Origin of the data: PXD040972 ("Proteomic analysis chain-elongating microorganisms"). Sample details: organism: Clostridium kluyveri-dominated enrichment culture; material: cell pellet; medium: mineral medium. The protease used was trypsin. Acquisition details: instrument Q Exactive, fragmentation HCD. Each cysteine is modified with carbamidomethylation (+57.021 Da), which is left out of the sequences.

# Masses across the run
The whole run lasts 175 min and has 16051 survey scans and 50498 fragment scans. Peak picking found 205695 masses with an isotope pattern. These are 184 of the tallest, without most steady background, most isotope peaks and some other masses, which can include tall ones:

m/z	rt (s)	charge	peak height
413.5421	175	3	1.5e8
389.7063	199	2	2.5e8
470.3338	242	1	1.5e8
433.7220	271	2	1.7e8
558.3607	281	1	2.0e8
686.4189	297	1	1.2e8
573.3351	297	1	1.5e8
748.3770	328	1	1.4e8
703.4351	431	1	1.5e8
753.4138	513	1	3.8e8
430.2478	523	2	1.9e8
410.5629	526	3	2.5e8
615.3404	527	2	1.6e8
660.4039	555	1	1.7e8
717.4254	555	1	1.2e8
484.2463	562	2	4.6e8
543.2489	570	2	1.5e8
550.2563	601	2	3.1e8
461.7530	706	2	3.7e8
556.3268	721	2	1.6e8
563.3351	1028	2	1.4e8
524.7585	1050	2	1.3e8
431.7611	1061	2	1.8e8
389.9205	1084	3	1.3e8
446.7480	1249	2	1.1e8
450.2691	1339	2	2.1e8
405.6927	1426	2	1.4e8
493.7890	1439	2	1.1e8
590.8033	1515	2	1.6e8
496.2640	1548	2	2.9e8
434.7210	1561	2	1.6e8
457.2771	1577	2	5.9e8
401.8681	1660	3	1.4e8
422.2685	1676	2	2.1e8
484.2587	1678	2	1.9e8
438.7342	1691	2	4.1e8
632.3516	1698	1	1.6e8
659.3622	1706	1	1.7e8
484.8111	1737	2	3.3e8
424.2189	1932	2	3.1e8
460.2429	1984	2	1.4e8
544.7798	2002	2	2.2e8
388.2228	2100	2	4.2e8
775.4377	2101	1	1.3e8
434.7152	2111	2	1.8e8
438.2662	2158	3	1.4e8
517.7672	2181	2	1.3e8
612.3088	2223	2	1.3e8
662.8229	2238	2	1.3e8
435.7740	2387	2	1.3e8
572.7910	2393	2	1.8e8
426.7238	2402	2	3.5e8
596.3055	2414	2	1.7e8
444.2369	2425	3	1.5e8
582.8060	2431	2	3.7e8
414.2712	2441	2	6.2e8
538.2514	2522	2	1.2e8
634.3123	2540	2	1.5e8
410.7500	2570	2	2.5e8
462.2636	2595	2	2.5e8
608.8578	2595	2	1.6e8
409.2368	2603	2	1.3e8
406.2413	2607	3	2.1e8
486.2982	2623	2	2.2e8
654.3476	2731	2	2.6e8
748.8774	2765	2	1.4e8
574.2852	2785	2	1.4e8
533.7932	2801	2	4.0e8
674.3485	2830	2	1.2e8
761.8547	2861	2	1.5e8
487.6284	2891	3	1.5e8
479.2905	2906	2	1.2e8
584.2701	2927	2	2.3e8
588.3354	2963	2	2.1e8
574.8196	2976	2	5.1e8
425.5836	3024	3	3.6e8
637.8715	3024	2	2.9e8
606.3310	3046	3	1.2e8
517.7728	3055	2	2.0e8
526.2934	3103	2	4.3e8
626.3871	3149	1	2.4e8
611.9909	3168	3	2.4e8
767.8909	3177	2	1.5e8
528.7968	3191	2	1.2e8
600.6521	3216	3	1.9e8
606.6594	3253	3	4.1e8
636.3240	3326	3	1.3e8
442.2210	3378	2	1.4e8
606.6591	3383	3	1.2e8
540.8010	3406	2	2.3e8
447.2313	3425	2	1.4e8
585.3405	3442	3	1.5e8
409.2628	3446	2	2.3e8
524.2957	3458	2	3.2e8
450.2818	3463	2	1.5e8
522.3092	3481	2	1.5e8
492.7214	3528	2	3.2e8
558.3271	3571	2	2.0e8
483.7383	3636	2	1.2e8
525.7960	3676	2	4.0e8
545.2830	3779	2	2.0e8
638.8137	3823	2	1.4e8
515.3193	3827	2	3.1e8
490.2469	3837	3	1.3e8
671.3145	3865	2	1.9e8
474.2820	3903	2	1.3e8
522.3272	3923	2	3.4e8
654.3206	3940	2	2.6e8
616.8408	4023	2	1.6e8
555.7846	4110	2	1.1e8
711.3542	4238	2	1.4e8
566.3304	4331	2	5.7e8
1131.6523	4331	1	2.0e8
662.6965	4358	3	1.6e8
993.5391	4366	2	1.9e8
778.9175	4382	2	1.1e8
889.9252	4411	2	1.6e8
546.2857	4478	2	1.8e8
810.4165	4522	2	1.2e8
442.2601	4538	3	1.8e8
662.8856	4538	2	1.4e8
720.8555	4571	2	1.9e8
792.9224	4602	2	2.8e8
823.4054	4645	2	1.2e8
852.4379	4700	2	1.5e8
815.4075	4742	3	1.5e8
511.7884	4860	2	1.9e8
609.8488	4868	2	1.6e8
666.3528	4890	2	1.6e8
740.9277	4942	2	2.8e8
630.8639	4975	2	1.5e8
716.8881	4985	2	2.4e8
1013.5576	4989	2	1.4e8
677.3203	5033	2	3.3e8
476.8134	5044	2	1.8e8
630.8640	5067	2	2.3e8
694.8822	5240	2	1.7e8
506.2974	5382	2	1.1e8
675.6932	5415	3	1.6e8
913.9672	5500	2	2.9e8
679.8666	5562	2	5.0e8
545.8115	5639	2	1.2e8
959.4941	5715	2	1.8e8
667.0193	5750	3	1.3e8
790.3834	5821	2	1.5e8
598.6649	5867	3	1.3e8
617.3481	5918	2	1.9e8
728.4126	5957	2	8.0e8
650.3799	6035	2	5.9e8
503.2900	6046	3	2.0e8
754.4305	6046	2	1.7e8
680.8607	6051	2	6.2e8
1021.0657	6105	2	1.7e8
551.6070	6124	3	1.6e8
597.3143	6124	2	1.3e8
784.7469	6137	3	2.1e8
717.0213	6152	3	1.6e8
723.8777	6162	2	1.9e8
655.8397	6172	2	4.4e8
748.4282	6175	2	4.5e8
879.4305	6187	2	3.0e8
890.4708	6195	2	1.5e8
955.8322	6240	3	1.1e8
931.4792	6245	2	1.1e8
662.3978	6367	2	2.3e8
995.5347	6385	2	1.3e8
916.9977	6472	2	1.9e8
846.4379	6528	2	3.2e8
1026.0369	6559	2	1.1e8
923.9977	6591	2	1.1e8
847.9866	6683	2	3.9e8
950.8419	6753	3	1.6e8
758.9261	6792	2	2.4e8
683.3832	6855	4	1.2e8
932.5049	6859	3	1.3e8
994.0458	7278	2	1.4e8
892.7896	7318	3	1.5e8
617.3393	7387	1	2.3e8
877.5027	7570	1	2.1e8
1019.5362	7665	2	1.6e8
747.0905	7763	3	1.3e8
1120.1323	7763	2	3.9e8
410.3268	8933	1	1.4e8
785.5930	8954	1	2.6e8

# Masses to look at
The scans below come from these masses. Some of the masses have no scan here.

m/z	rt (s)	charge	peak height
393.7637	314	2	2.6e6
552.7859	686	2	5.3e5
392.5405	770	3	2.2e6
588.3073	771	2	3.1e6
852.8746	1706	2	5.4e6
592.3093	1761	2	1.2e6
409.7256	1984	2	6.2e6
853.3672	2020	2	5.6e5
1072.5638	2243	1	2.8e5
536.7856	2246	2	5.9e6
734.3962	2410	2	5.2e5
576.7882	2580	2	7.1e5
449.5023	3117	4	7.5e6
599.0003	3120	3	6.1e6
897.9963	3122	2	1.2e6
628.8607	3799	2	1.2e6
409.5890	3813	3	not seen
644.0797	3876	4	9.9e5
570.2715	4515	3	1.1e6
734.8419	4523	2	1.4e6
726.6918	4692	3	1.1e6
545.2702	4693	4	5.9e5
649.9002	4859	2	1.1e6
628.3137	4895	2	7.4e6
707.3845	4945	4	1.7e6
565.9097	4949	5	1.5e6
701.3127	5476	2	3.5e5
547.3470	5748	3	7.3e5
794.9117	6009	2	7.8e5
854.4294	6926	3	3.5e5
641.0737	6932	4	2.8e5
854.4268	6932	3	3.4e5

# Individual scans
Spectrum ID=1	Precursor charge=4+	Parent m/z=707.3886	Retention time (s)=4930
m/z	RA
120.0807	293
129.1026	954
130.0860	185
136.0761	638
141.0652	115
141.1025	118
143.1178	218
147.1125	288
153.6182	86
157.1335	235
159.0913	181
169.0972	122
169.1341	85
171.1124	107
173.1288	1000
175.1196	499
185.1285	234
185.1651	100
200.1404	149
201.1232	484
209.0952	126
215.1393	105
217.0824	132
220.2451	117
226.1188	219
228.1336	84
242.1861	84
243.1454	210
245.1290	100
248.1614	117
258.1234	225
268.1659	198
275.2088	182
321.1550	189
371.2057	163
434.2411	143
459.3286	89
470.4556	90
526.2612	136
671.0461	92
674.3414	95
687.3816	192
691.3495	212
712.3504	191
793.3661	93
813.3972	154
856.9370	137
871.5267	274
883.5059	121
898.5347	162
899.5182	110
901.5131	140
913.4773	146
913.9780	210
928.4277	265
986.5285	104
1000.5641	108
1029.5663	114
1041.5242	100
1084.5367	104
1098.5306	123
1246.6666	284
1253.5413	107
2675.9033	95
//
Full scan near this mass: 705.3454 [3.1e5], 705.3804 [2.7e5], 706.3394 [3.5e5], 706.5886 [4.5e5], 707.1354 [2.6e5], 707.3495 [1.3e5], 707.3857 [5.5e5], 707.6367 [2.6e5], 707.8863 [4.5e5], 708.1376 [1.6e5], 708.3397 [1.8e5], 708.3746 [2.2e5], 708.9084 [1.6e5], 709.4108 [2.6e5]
Annotated peaks:
a2	173.13
y1-H2O	129.10
imm Y	136.08
b2	201.12
imm F	120.08
y1	147.11
y11	1246.67
y8	871.53
y16++ M+1	913.98
b6	687.38
y1-NH3	130.09
y2	275.21
y16++	913.48
b8	901.51
y15++	856.94
b8-H2O	883.51
y4	459.33
ID: SINKPFITVLNSQHPYDPDTVALKK picked at isotope +1 (confidence 90%)

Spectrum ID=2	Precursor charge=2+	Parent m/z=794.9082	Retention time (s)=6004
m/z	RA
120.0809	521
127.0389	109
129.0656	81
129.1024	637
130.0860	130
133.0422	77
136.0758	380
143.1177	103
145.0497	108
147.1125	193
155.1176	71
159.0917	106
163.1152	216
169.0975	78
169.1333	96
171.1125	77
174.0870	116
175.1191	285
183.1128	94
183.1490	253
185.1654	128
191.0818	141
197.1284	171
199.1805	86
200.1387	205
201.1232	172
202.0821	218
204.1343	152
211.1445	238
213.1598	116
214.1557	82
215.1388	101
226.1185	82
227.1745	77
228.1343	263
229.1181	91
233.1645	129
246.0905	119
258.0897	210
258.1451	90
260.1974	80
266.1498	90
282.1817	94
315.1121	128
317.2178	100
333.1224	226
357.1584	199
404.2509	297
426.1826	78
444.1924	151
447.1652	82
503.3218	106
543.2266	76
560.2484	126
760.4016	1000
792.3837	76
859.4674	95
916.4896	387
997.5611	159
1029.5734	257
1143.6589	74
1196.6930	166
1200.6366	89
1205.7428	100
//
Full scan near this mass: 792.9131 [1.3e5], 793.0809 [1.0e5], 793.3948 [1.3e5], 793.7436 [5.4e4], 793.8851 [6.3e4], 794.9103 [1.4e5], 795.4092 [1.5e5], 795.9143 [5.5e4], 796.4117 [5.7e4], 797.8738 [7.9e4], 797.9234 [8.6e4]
Annotated peaks:
y7	760.40
y1-H2O	129.10
y9	916.49
y4	404.25
y10	1029.57
b3	333.12
b2	202.08
int. VPC	357.16
y1	147.11
y2	204.13
int. PCVS	444.19
y1-NH3	130.09
b3-H2O	315.11
b5	560.25
a2	174.09
y5	503.32
y3	317.22
y8	859.47
int. SLG	258.15
b4	447.17
imm C(cam)	133.04
b5-NH3	543.23
ID: NSMNLLGVPCVSLGK (confidence 90%)

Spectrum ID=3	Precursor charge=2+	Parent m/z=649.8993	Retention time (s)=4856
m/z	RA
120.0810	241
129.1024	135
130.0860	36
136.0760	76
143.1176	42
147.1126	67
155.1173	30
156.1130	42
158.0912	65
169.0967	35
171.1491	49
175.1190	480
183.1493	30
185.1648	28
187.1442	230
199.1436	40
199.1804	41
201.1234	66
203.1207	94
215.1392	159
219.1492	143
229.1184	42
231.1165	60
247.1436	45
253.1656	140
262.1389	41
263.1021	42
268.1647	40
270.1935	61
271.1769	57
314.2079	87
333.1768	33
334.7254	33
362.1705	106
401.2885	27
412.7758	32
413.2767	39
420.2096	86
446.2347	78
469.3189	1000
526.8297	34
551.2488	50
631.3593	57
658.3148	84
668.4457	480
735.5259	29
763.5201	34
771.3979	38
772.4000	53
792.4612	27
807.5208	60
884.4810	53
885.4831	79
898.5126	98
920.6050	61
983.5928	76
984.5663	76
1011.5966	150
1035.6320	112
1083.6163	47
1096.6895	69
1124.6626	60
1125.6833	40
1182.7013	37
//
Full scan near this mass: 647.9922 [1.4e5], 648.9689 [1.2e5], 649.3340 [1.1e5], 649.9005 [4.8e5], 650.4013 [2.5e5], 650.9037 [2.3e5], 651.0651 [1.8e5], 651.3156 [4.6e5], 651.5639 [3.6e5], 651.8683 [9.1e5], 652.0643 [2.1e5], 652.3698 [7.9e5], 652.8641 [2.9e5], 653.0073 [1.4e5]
Annotated peaks:
y8++	469.32
y1	175.12
y6	668.45
imm F	120.08
b9	1011.60
a2	219.15
y9-NH3	1035.63
b3	362.17
b8	898.51
int. DL-CO	201.12
y1-NH3	158.09
y8-NH3	920.61
y2-H2O	270.19
y7-NH3	807.52
y2-NH3	271.18
b5	631.36
b2	247.14
int. DL	229.12
int. FD	263.10
int. PAV	268.16
y10-NH3	1182.70
int. PA	169.10
y9++	526.83
y6++	334.73
y7++	412.78
y3	401.29
ID: VFDLRPAVIIR (confidence 99%)

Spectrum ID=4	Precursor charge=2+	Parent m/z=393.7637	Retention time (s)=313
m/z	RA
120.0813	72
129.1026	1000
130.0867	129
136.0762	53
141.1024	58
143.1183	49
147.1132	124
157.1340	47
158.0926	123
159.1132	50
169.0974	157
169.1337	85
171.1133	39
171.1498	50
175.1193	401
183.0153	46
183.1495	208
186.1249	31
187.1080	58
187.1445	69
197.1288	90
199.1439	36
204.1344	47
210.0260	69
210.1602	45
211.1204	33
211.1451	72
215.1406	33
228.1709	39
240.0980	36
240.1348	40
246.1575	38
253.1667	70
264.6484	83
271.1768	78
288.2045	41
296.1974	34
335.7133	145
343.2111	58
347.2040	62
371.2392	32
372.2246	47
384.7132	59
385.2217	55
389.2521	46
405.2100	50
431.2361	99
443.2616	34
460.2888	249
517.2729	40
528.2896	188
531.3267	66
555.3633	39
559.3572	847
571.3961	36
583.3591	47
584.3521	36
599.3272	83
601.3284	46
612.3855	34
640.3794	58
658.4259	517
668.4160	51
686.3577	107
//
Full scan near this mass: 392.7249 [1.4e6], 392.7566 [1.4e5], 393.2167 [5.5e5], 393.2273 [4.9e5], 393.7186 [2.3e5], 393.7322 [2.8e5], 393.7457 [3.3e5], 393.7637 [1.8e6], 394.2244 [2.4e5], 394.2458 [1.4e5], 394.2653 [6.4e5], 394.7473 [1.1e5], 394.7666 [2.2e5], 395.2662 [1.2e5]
Annotated peaks:
y5	559.36
y6	658.43
y1	175.12
y4	460.29
y1-NH3	158.09
y2-NH3	271.18
b2-NH3	211.15
y3-NH3	372.22
y3	389.25
b2-H2O	210.16
y2	288.20
b2	228.17
y4-NH3	443.26
y3-H2O	371.24
ID: KVVATIR (confidence 99%)

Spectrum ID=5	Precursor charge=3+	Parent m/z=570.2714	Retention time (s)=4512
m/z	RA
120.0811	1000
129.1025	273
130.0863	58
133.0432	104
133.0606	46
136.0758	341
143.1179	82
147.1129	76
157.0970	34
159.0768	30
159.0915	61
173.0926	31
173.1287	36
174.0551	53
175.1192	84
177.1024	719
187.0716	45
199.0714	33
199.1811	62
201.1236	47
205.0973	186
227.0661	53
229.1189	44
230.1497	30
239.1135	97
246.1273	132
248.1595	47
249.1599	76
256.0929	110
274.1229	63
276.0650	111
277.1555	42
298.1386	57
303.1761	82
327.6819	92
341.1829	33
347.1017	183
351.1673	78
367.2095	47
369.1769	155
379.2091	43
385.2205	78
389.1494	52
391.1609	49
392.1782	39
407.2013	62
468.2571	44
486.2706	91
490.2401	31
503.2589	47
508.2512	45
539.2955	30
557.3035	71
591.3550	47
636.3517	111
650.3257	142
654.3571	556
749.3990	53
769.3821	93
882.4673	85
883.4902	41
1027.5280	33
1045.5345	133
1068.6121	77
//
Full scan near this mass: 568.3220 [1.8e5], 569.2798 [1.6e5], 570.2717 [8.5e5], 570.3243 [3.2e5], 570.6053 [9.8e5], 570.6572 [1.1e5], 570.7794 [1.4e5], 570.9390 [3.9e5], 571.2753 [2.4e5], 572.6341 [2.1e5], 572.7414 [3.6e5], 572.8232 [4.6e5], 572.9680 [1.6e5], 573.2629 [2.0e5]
Annotated peaks:
imm F	120.08
a2	177.10
y6	654.36
imm Y	136.08
y1-H2O	129.10
b2	205.10
int. ADC	347.10
y9	1045.53
int. CI-CO	246.13
y6-H2O	636.35
int. DC	276.07
imm C(cam)	133.04
int. TH	239.11
y7	769.38
y6++	327.68
y4	486.27
y8	882.47
y3	385.22
int. IY-CO	249.16
y1	147.11
y5	557.30
int. CI	274.12
int. PATH	407.20
y1-NH3	130.09
int. DCI	389.15
b4	391.16
int. LD-CO	201.12
y3-H2O	367.21
y2	248.16
int. AD	187.07
int. PATHT	508.25
y4-H2O	468.26
int. LD	229.12
int. IY	277.16
y9-H2O	1027.53
int. AT	173.09
int. AD-CO	159.08
y5-H2O	539.30
y2-H2O	230.15
ID: GFADCIYLDPATHTK (confidence 99%)

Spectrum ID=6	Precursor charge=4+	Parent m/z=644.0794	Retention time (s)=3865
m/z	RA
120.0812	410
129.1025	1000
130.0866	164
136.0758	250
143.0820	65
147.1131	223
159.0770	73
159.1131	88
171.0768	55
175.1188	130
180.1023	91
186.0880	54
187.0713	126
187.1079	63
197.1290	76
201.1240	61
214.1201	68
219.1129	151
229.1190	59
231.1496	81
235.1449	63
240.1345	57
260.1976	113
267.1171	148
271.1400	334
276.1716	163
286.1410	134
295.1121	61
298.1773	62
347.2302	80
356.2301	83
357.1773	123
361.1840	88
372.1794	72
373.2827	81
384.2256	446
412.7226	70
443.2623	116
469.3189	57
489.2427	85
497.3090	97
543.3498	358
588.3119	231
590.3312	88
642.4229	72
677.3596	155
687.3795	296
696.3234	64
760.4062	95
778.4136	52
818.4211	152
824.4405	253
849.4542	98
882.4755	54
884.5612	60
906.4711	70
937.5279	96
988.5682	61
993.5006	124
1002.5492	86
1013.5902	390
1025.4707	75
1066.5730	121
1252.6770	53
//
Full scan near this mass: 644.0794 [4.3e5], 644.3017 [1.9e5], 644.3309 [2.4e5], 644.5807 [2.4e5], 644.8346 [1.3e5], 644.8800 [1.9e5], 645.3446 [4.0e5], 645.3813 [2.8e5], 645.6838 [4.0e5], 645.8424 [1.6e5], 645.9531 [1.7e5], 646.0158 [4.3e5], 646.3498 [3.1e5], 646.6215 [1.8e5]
Annotated peaks:
int. VVQG	384.23
imm F	120.08
y6	687.38
y7	824.44
y5	588.31
b6	677.36
y15-H2O++	818.42
y1	175.12
b19++	993.50
y9	1066.57
b4	443.26
b8	849.45
y8	937.53
b7-H2O	760.41
y3	361.18
b5	590.33
y4	489.24
y7++	412.72
b14-NH3++	696.32
y11	1252.68
b7	778.41
ID: KSQVFSTAADGQTSVEIHVVQGER (confidence 99%)

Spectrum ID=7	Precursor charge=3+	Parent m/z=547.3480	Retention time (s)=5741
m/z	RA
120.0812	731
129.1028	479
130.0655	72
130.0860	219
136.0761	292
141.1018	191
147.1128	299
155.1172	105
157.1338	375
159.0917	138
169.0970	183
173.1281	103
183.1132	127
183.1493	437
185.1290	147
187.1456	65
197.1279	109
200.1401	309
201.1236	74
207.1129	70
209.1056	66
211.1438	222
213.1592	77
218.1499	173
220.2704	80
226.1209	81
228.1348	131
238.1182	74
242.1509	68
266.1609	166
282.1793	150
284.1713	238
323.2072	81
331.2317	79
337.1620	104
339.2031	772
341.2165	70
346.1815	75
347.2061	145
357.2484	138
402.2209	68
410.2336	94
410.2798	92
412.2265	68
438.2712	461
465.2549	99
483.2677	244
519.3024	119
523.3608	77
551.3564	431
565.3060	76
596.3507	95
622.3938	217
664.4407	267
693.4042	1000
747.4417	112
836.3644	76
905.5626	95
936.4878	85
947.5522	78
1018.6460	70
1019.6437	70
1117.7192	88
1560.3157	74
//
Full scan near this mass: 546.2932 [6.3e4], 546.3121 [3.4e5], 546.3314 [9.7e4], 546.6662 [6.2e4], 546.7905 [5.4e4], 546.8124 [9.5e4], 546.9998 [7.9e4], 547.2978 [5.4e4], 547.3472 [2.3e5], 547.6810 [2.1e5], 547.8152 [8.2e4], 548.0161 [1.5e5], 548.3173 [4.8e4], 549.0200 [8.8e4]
Annotated peaks:
y6	693.40
int. PLQ	339.20
y1-H2O	129.10
int. PLQV	438.27
int. PLQVI	551.36
a2	157.13
y1	147.11
int. PLQVII	664.44
y4	483.27
y2	284.17
y1-NH3	130.09
b6	622.39
y2-H2O	266.16
b3	282.18
b2	185.13
y6++	347.21
int. AQH	337.16
y4-H2O	465.25
y5	596.35
y8	905.56
y10	1117.72
y9 M+1	1019.64
int. LQV	341.22
y9	1018.65
y3	412.23
ID: IAPLQVIIVPIAQHK (confidence 99%)

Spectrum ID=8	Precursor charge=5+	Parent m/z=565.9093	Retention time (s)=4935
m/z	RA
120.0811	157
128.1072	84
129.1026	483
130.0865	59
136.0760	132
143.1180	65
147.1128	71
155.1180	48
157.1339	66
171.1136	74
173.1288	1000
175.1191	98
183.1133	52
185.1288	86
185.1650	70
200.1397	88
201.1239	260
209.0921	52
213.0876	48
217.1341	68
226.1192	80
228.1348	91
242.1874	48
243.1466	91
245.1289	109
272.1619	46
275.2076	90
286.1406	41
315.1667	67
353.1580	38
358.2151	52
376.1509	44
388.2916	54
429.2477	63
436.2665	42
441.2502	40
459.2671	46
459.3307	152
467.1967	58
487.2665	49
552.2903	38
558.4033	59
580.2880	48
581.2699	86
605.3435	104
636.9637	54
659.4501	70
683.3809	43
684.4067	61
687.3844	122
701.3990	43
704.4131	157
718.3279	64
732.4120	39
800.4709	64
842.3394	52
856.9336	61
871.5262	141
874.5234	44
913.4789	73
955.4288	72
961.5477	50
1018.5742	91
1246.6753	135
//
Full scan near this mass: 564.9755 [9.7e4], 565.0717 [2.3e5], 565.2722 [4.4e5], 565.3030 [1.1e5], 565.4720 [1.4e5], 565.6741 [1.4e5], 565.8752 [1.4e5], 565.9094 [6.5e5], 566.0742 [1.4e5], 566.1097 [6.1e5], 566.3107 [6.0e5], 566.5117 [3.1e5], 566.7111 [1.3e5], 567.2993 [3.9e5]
Annotated peaks:
a2	173.13
y1-H2O	129.10
b2	201.12
imm F	120.08
y4	459.33
y8	871.53
y11	1246.68
imm Y	136.08
b6	687.38
int. PF	245.13
b11-H2O++	605.34
int. NK	243.15
int. IN	228.13
y2	275.21
int. IN-CO	200.14
int. AL	185.13
int. VA	171.11
y16++	913.48
y1	147.11
y6	659.45
int. PF-CO	217.13
b3	315.17
int. AL-CO	157.13
int. VA-CO	143.12
b7	800.47
y15++	856.93
y1-NH3	130.09
y5	558.40
y3	388.29
b2-H2O	183.11
int. PFI	358.22
int. NKPF	487.27
int. LK	242.19
int. DP	213.09
int. TVA	272.16
int. PYD	376.15
y8++	436.27
int. SQH	353.16
ID: SINKPFITVLNSQHPYDPDTVALKK (confidence 99%)

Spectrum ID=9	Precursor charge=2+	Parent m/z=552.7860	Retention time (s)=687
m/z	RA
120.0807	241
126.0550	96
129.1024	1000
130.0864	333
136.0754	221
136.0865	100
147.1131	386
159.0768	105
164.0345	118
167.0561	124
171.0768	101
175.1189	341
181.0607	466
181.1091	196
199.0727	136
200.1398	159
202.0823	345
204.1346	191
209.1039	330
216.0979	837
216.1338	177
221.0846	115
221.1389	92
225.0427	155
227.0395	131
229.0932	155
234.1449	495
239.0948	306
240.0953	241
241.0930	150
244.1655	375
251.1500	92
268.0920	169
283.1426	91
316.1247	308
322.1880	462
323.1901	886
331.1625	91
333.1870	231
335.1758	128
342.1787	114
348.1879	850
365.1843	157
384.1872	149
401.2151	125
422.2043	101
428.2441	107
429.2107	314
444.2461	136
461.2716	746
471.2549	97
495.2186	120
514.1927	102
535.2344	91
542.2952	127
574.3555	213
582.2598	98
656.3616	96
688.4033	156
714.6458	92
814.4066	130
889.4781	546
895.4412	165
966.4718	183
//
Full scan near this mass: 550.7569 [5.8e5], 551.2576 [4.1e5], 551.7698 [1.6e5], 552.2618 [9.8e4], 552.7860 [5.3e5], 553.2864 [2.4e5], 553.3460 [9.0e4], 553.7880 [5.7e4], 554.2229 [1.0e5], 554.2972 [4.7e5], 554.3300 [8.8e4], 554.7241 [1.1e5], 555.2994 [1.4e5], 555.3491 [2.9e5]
Annotated peaks:
y1-H2O	129.10
y3	348.19
b2	216.10
y4	461.27
y8	889.48
y2	234.14
y1	147.11
y1-NH3	130.09
int. SNNI	429.21
int. SNN	316.12
y5	574.36
y2-H2O	216.13
y6	688.40
b2-NH3	199.07
y4-NH3	444.25
int. NNI	342.18
b5-NH3	514.19
y3-NH3	331.16
ID: SQSNNIINSK (confidence 99%)

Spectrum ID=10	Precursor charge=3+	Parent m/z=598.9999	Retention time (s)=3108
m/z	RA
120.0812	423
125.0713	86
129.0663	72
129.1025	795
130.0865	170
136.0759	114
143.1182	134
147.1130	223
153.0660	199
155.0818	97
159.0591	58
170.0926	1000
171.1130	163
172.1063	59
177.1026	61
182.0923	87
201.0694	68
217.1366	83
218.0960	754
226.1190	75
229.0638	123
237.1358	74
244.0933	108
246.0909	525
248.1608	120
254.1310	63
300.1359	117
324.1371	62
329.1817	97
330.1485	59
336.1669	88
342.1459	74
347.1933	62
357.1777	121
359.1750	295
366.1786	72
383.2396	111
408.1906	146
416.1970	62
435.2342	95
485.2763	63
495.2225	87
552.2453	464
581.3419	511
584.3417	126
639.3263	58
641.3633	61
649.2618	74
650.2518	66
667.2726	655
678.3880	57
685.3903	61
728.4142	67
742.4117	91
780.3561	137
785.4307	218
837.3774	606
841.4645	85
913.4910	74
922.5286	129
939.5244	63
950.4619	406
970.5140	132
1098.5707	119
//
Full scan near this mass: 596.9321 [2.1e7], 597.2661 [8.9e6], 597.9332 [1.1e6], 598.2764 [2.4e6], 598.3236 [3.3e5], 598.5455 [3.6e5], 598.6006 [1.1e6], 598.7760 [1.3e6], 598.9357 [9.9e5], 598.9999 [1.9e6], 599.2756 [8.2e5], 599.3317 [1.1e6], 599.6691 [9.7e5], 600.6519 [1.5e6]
Annotated peaks:
y1-H2O	129.10
y5	581.34
imm F	120.08
y1	147.11
y7	785.43
y1-NH3	130.09
y10	970.51
b6	584.34
y12	1098.57
y3	383.24
y9	913.49
y6	728.41
b11	939.52
ID: VKDAGIIGAGGAGFPTHVK (confidence 99%)

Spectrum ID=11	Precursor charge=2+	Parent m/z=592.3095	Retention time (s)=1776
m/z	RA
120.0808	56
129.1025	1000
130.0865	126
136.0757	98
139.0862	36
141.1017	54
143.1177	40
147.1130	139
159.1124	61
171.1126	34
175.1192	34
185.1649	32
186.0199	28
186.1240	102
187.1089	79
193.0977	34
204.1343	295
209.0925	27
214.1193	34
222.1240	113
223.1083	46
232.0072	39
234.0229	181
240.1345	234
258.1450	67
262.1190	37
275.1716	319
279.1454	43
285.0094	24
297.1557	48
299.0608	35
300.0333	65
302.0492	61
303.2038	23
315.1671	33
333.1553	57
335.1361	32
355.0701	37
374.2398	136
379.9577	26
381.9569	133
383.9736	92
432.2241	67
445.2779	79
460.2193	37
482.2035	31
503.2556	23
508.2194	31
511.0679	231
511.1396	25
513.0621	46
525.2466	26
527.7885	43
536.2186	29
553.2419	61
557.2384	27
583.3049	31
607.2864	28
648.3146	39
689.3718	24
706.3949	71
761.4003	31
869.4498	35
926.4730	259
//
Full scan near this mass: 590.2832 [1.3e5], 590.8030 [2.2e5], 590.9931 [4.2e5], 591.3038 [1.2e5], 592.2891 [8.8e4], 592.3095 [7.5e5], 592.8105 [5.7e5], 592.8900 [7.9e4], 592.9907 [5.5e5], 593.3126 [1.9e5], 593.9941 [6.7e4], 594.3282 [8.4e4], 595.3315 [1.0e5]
Annotated peaks:
y1-H2O	129.10
y3	275.17
y2	204.13
y9	926.47
b2-H2O	240.13
y1	147.11
y4	374.24
y1-NH3	130.09
y2-H2O	186.12
imm Y	136.08
y5	445.28
y2-NH3	187.11
y7	706.39
b2	258.15
int. NFAV	432.22
int. NFA	333.16
imm F	120.08
b3-H2O	297.16
y10++	527.79
int. AV-CO	143.12
int. NF	262.12
b4-H2O	460.22
y8	869.45
int. AV	171.11
b3	315.17
int. GYN	335.14
precursor-H2O++	583.30
int. GYNF	482.20
ID: EKGYNFAVAGK (confidence 99%)

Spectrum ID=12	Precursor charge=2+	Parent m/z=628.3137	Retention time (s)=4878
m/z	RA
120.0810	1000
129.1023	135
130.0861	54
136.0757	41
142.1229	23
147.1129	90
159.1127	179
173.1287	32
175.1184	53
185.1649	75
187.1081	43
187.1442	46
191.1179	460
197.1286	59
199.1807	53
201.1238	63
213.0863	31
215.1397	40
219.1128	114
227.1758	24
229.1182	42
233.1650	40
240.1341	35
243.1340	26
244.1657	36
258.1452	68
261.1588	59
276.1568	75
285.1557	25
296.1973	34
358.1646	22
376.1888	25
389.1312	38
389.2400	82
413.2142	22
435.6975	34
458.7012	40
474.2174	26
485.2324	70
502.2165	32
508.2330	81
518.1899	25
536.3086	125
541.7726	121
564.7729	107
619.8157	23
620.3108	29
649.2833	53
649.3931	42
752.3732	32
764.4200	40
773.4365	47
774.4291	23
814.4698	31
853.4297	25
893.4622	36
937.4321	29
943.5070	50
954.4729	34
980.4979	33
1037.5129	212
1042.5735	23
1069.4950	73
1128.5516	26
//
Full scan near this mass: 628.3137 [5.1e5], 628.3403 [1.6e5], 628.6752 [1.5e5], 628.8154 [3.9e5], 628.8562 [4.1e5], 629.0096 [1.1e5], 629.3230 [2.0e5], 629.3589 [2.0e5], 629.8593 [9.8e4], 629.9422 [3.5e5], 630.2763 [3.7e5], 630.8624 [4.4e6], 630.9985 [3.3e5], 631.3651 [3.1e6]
Annotated peaks:
imm F	120.08
a2	191.12
y9	1037.51
y1-H2O	129.10
y4	536.31
b2	219.11
y1	147.11
y3	389.24
y2	276.16
y2-H2O	258.15
int. DI-CO	201.12
int. IF	261.16
y1-NH3	130.09
int. DI	229.12
y5	649.39
int. IF-CO	233.17
y6	764.42
int. IE-CO	215.14
int. GSED	389.13
y7	893.46
y8	980.50
int. IE	243.13
int. DIF	376.19
ID: AFGSEDIFIEK (confidence 99%)

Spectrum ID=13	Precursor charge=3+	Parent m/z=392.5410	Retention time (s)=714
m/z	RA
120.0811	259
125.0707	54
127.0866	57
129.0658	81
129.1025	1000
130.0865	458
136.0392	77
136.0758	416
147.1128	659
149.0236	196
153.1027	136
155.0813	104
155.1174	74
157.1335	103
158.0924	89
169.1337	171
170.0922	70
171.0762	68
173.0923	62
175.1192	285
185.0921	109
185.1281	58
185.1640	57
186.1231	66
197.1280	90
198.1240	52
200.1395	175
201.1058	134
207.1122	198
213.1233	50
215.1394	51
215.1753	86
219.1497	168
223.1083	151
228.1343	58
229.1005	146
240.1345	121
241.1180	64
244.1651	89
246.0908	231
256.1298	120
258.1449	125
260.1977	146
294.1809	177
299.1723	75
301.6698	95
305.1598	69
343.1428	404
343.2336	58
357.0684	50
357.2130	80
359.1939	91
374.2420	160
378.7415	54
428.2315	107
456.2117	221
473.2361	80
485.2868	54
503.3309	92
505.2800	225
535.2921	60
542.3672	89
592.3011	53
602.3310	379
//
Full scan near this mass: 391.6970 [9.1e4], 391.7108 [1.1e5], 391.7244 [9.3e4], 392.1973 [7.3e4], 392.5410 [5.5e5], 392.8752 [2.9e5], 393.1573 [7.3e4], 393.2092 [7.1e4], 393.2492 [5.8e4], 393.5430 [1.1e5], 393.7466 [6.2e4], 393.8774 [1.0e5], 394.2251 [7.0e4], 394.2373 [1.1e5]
Annotated peaks:
y1-H2O	129.10
y1	147.11
y1-NH3	130.09
int. PMN	343.14
y5	602.33
y4	505.28
b4-NH3	456.21
y3	374.24
y2	260.20
b2	258.14
b2-H2O	240.13
y5++	301.67
b3	359.19
b4	473.24
y3-NH3	357.21
b2-NH3	241.12
ID: KETNTPMNIK (confidence 99%)

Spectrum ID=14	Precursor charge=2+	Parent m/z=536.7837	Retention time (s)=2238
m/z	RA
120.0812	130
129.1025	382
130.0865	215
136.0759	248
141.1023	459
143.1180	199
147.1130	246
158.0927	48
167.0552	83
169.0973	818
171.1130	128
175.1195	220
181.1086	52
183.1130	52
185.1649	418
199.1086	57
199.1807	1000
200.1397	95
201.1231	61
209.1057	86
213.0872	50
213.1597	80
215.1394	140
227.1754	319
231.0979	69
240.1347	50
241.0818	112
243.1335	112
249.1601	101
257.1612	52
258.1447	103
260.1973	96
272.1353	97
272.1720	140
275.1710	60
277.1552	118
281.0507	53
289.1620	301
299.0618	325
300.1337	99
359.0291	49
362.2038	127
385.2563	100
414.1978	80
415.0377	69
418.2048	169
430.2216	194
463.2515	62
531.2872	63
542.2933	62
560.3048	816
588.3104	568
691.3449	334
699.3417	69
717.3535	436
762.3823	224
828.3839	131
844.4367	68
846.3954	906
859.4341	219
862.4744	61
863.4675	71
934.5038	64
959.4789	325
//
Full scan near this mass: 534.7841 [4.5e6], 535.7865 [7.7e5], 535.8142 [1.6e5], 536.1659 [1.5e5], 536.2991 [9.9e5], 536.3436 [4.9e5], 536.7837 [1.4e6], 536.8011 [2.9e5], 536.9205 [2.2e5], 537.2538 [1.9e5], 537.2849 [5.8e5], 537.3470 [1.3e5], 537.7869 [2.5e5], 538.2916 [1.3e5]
Annotated peaks:
a2	199.18
y7	846.40
y5	588.31
y6	717.35
y8	959.48
b2	227.18
y2	289.16
y1	175.12
y3	418.20
y7-H2O	828.38
y2-NH3	272.14
int. GLEN	414.20
y6-H2O	699.34
y4	531.29
y1-NH3	158.09
ID: ILEEGLENR (confidence 99%)

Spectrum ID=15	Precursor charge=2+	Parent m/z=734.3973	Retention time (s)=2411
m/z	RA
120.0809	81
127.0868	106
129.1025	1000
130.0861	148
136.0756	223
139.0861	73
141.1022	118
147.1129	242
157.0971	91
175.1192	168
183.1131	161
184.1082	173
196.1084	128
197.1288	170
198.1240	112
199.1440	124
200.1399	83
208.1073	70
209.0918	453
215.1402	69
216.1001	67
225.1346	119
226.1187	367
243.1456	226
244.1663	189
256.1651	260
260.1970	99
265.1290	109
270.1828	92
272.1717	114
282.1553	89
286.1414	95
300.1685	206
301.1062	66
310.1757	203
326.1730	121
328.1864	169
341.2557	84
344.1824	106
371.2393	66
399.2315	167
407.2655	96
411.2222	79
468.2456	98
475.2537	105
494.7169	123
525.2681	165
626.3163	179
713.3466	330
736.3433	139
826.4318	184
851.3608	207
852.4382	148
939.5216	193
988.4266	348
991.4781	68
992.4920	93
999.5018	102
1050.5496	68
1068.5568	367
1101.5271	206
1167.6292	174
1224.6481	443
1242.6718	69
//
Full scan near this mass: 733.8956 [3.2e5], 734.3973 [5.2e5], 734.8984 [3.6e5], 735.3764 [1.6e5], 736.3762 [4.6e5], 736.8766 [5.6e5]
Annotated peaks:
y1-H2O	129.10
y12	1224.65
b2-NH3	226.12
y10	1068.56
y7	713.35
y1	147.11
b2	243.15
imm Y	136.08
b3	300.17
y2	310.18
y9	939.52
y8	826.43
y6	626.32
y11	1167.63
b4	399.23
y5	525.27
y1-NH3	130.09
b2-H2O	225.13
a3	272.17
y4	468.25
int. GVE	286.14
int. GV	157.10
b3-H2O	282.16
y3	411.22
y10-H2O	1050.55
int. TGG	216.10
a4	371.24
ID: NKGVELISTGGTYK picked at isotope +1 (confidence 99%)

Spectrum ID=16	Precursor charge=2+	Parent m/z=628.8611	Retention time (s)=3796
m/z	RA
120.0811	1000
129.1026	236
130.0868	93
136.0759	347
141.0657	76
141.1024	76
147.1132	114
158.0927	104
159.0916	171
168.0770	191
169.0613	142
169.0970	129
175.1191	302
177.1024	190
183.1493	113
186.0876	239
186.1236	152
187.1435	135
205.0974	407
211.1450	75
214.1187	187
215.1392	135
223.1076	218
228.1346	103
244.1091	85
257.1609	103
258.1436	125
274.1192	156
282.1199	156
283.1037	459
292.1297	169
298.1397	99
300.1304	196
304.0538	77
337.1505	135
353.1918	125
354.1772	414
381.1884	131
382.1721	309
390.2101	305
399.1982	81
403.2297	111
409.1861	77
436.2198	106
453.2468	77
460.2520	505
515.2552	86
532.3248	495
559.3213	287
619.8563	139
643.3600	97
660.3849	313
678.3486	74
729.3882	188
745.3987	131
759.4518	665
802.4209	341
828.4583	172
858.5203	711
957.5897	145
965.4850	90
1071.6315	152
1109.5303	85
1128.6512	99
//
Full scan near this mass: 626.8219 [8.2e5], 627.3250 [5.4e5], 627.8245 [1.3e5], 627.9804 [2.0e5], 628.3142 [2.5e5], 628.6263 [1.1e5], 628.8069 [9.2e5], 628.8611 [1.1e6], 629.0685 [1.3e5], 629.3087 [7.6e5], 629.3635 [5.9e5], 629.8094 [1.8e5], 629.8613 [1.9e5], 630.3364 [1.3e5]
Annotated peaks:
imm F	120.08
y7	858.52
y6	759.45
y4	532.32
b3-NH3	283.10
y5	660.38
b4-NH3	382.17
y1	175.12
b2	186.09
b3	300.13
b2-H2O	168.08
int. NV	214.12
b3-H2O	282.12
y9	1071.63
int. NV-CO	186.12
y8	957.59
b2-NH3	169.06
precursor-H2O++	619.86
b4-H2O	381.19
int. PI-CO	183.15
a2	158.09
int. VQ	228.13
y10	1128.65
y5-NH3	643.36
b4	399.20
int. PI	211.15
ID: QGNVVVQPIFR (confidence 99%)

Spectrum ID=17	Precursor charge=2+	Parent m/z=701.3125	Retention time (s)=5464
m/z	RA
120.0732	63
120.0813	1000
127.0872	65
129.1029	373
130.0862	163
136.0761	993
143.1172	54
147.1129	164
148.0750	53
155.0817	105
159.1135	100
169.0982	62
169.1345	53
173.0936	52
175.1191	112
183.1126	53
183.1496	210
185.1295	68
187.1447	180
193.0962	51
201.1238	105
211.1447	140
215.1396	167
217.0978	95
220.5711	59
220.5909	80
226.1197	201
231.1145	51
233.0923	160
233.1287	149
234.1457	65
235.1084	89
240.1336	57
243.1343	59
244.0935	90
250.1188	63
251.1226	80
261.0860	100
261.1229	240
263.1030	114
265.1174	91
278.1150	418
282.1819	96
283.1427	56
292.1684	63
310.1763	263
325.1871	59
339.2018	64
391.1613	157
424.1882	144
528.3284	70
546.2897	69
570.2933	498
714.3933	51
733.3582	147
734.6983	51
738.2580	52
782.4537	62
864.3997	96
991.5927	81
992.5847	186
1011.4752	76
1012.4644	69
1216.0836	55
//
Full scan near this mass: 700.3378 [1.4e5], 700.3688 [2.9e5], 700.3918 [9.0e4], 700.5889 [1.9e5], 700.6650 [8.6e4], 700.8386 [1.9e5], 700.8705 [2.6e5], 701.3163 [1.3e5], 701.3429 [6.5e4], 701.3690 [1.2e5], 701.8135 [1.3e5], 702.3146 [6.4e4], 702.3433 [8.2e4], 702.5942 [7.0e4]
Annotated peaks:
imm F	120.08
imm Y	136.08
y4	570.29
y1-H2O	129.10
y2	310.18
int. YP	261.12
y1	147.11
y1-NH3	130.09
b3	391.16
int. YP-CO	233.13
y5	733.36
y6-NH3++	424.19
b2	263.10
y6	864.40
int. DQ	244.09
a2	235.11
y7	1011.48
y2-H2O	292.17
ID: FDQFMYPYYK (confidence 99%)

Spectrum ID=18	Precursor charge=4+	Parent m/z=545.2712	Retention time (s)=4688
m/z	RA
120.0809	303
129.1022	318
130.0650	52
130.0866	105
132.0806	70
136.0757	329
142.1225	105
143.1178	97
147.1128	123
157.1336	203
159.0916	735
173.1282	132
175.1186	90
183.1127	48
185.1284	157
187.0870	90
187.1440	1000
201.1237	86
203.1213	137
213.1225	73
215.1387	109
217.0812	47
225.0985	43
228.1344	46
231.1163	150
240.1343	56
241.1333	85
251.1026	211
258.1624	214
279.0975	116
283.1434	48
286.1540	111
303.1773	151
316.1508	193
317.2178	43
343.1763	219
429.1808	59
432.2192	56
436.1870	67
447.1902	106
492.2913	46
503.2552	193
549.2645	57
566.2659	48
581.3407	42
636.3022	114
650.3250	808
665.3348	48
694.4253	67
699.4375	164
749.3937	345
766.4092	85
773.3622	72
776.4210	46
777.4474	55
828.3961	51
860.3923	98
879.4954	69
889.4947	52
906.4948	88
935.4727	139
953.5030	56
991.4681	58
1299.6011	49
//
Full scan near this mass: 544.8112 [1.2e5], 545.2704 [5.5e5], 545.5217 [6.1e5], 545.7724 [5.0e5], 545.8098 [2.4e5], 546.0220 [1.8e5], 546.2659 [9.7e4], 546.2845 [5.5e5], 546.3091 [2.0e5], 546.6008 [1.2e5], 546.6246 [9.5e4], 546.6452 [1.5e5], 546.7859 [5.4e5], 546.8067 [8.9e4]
Annotated peaks:
a2	187.14
imm Y	136.08
y1-H2O	129.10
y1	147.11
y5	636.30
b2	215.14
y1-NH3	130.09
y7	860.39
y6	773.36
y3	436.19
y4	549.26
y10	1299.60
int. IGG	228.13
ID: TIGGLSNHVYYLSHSLCEK (confidence 90%)

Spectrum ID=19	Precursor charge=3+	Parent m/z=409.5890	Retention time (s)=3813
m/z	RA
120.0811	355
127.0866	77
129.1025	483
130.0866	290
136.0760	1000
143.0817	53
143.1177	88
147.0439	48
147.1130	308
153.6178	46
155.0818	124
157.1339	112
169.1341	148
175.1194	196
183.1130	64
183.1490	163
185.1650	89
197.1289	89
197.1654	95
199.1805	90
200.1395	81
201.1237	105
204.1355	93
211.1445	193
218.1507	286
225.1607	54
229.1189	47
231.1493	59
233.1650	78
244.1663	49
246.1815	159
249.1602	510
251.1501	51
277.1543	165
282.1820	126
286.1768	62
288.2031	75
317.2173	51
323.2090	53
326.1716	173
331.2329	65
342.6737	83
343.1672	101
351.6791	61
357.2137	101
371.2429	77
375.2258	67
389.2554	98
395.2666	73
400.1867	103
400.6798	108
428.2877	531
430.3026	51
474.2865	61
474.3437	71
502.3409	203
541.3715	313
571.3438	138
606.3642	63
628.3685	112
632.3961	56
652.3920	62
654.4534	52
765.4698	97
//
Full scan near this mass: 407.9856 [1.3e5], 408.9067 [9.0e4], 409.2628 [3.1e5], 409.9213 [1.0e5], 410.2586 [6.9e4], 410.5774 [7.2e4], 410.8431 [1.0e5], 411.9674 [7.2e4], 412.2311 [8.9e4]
Annotated peaks:
y1-H2O	129.10
imm F	120.08
y1	147.11
y1-NH3	130.09
b4	502.34
int. PVE	326.17
y2	246.18
y5	571.34
y6	628.37
y3-H2O	357.21
b3	389.26
b3-H2O	371.24
a4	474.34
y3	375.23
y5++	286.18
b2-NH3	225.16
ID: KLFIPGPVEVK (confidence 99%)

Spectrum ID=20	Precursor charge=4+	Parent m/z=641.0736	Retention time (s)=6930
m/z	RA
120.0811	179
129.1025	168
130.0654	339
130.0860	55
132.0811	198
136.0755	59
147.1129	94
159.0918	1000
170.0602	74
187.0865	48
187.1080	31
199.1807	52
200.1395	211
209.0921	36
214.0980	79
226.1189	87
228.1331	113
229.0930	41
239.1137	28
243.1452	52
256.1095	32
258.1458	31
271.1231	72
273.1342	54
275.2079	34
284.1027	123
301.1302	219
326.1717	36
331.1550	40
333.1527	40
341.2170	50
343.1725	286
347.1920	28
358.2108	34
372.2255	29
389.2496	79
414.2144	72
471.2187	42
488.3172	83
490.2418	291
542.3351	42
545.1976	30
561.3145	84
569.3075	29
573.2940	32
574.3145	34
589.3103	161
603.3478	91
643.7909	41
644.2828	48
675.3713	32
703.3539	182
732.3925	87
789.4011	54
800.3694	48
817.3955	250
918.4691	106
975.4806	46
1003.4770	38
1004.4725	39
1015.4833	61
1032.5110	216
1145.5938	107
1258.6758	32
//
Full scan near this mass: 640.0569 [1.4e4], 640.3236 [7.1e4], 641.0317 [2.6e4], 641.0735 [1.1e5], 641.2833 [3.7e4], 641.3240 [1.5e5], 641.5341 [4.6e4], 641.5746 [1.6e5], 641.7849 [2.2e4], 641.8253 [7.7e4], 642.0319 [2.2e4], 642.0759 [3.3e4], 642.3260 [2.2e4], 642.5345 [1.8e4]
Annotated peaks:
imm W	159.09
b4	490.24
b3	343.17
b7	817.40
int. NW	301.13
y8	1032.51
int. NL-CO	200.14
b6	703.35
imm F	120.08
y1-H2O	129.10
b5	589.31
int. NL	228.13
y9	1145.59
y7	918.47
y1	147.11
y5	603.35
y6	732.39
a5	561.31
y4	488.32
y3	389.25
int. WNL	414.21
y8-NH3	1015.48
y1-NH3	130.09
a7	789.40
int. NW-CO	273.13
int. NK	243.15
int. NLI	341.22
b7-NH3	800.37
a8	975.48
b10-NH3++	643.79
int. NN	229.09
b8 M+1	1004.47
b8	1003.48
y2	275.21
y10	1258.68
int. NWED	545.20
y3-NH3	372.23
ID: RADFVNNWWNLINWEDVNKK (confidence 99%)

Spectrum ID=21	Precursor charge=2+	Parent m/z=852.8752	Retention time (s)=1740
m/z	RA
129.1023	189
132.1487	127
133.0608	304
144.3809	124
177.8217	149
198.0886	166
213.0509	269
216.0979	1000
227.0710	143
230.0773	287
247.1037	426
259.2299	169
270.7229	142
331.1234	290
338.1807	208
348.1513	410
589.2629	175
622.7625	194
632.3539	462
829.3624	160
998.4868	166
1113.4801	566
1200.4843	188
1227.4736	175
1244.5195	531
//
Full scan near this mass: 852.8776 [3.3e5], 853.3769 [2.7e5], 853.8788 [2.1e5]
Annotated peaks:
int. NT	216.10
b10	1113.48
b11	1244.52
y2	247.10
y3	348.15
y1	133.06
y3-NH3	331.12
y2-NH3	230.08
b3	338.18
b11++	622.76
b11-NH3	1227.47
int. NT-H2O	198.09
ID: TVHTCQNTGNMITNN (confidence 90%)

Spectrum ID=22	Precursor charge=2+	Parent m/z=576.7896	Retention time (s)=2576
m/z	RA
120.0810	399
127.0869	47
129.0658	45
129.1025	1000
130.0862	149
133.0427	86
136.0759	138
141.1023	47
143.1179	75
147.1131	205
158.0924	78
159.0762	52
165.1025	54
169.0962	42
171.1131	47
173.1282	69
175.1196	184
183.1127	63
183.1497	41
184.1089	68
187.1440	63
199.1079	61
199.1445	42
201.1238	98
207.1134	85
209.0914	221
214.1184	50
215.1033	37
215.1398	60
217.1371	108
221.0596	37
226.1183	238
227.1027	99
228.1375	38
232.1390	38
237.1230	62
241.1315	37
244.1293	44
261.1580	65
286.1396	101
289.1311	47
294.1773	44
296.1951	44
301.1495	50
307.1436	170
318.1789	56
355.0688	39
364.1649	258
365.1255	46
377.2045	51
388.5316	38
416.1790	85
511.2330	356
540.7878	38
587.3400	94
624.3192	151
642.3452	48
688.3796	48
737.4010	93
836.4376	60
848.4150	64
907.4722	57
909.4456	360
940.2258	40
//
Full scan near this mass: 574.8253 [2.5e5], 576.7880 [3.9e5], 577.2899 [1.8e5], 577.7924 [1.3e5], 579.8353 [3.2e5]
Annotated peaks:
y1-H2O	129.10
imm F	120.08
y8	909.45
y4	511.23
y3	364.16
b2-H2O	226.12
y1	147.11
y2	307.14
y5	624.32
y1-NH3	130.09
int. GDL	286.14
b2-NH3	227.10
y6	737.40
imm C(cam)	133.04
b4	416.18
int. IFG	318.18
b3	301.15
b6	642.35
y2-H2O	289.13
int. FGC	365.13
b2	244.13
ID: DKGDLIFGCK (confidence 99%)

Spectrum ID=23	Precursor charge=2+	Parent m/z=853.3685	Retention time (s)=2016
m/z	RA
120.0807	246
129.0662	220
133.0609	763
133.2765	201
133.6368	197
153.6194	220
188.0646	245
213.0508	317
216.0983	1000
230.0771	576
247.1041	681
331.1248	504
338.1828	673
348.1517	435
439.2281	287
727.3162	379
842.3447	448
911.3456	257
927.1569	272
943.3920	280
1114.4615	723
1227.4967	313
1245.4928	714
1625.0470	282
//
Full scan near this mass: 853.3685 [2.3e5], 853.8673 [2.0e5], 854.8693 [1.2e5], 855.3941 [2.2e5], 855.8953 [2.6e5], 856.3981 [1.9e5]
Against scan 21, this peptide measures about 0.99 Da heavier. The peaks in common include that scan's b3, y1, y2 and y3. Moved by the same mass: that scan's b10 to 1114.46, b11 to 1245.49.
Annotated peaks:
int. TN	216.10
y1	133.06
b10	1114.46
b11	1245.49
y2	247.10
b3	338.18
y2-NH3	230.08
y3-NH3	331.12
b7	842.34
y3	348.15
b6	727.32
b11-H2O	1227.50
b4	439.23
b8	943.39
ID: TVHTCQN(deam)TGNMITNN (confidence 98%)

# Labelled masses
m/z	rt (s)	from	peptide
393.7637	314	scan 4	KVVATIR
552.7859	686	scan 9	SQSNNIINSK
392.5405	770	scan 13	KETNTPMNIK
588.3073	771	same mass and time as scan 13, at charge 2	KETNTPMNIK
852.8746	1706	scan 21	TVHTCQNTGNMITNN
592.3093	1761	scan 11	EKGYNFAVAGK
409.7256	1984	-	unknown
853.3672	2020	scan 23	TVHTCQN(deam)TGNMITNN
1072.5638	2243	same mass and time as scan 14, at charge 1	ILEEGLENR
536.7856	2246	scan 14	ILEEGLENR
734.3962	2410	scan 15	NKGVELISTGGTYK picked at isotope +1
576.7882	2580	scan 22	DKGDLIFGCK
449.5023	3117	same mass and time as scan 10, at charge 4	VKDAGIIGAGGAGFPTHVK
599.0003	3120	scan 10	VKDAGIIGAGGAGFPTHVK
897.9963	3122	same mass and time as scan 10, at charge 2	VKDAGIIGAGGAGFPTHVK
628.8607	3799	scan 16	QGNVVVQPIFR
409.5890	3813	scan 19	KLFIPGPVEVK
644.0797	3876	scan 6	KSQVFSTAADGQTSVEIHVVQGER
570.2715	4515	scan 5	GFADCIYLDPATHTK
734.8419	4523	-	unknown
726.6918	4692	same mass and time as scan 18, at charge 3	TIGGLSNHVYYLSHSLCEK
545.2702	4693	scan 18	TIGGLSNHVYYLSHSLCEK
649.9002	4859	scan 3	VFDLRPAVIIR
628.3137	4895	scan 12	AFGSEDIFIEK
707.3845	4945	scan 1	SINKPFITVLNSQHPYDPDTVALKK picked at isotope +1
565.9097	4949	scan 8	SINKPFITVLNSQHPYDPDTVALKK
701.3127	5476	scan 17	FDQFMYPYYK
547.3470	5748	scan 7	IAPLQVIIVPIAQHK
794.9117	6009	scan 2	NSMNLLGVPCVSLGK
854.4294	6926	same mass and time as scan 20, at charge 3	RADFVNNWWNLINWEDVNKK
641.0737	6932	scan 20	RADFVNNWWNLINWEDVNKK
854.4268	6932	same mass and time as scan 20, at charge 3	RADFVNNWWNLINWEDVNKK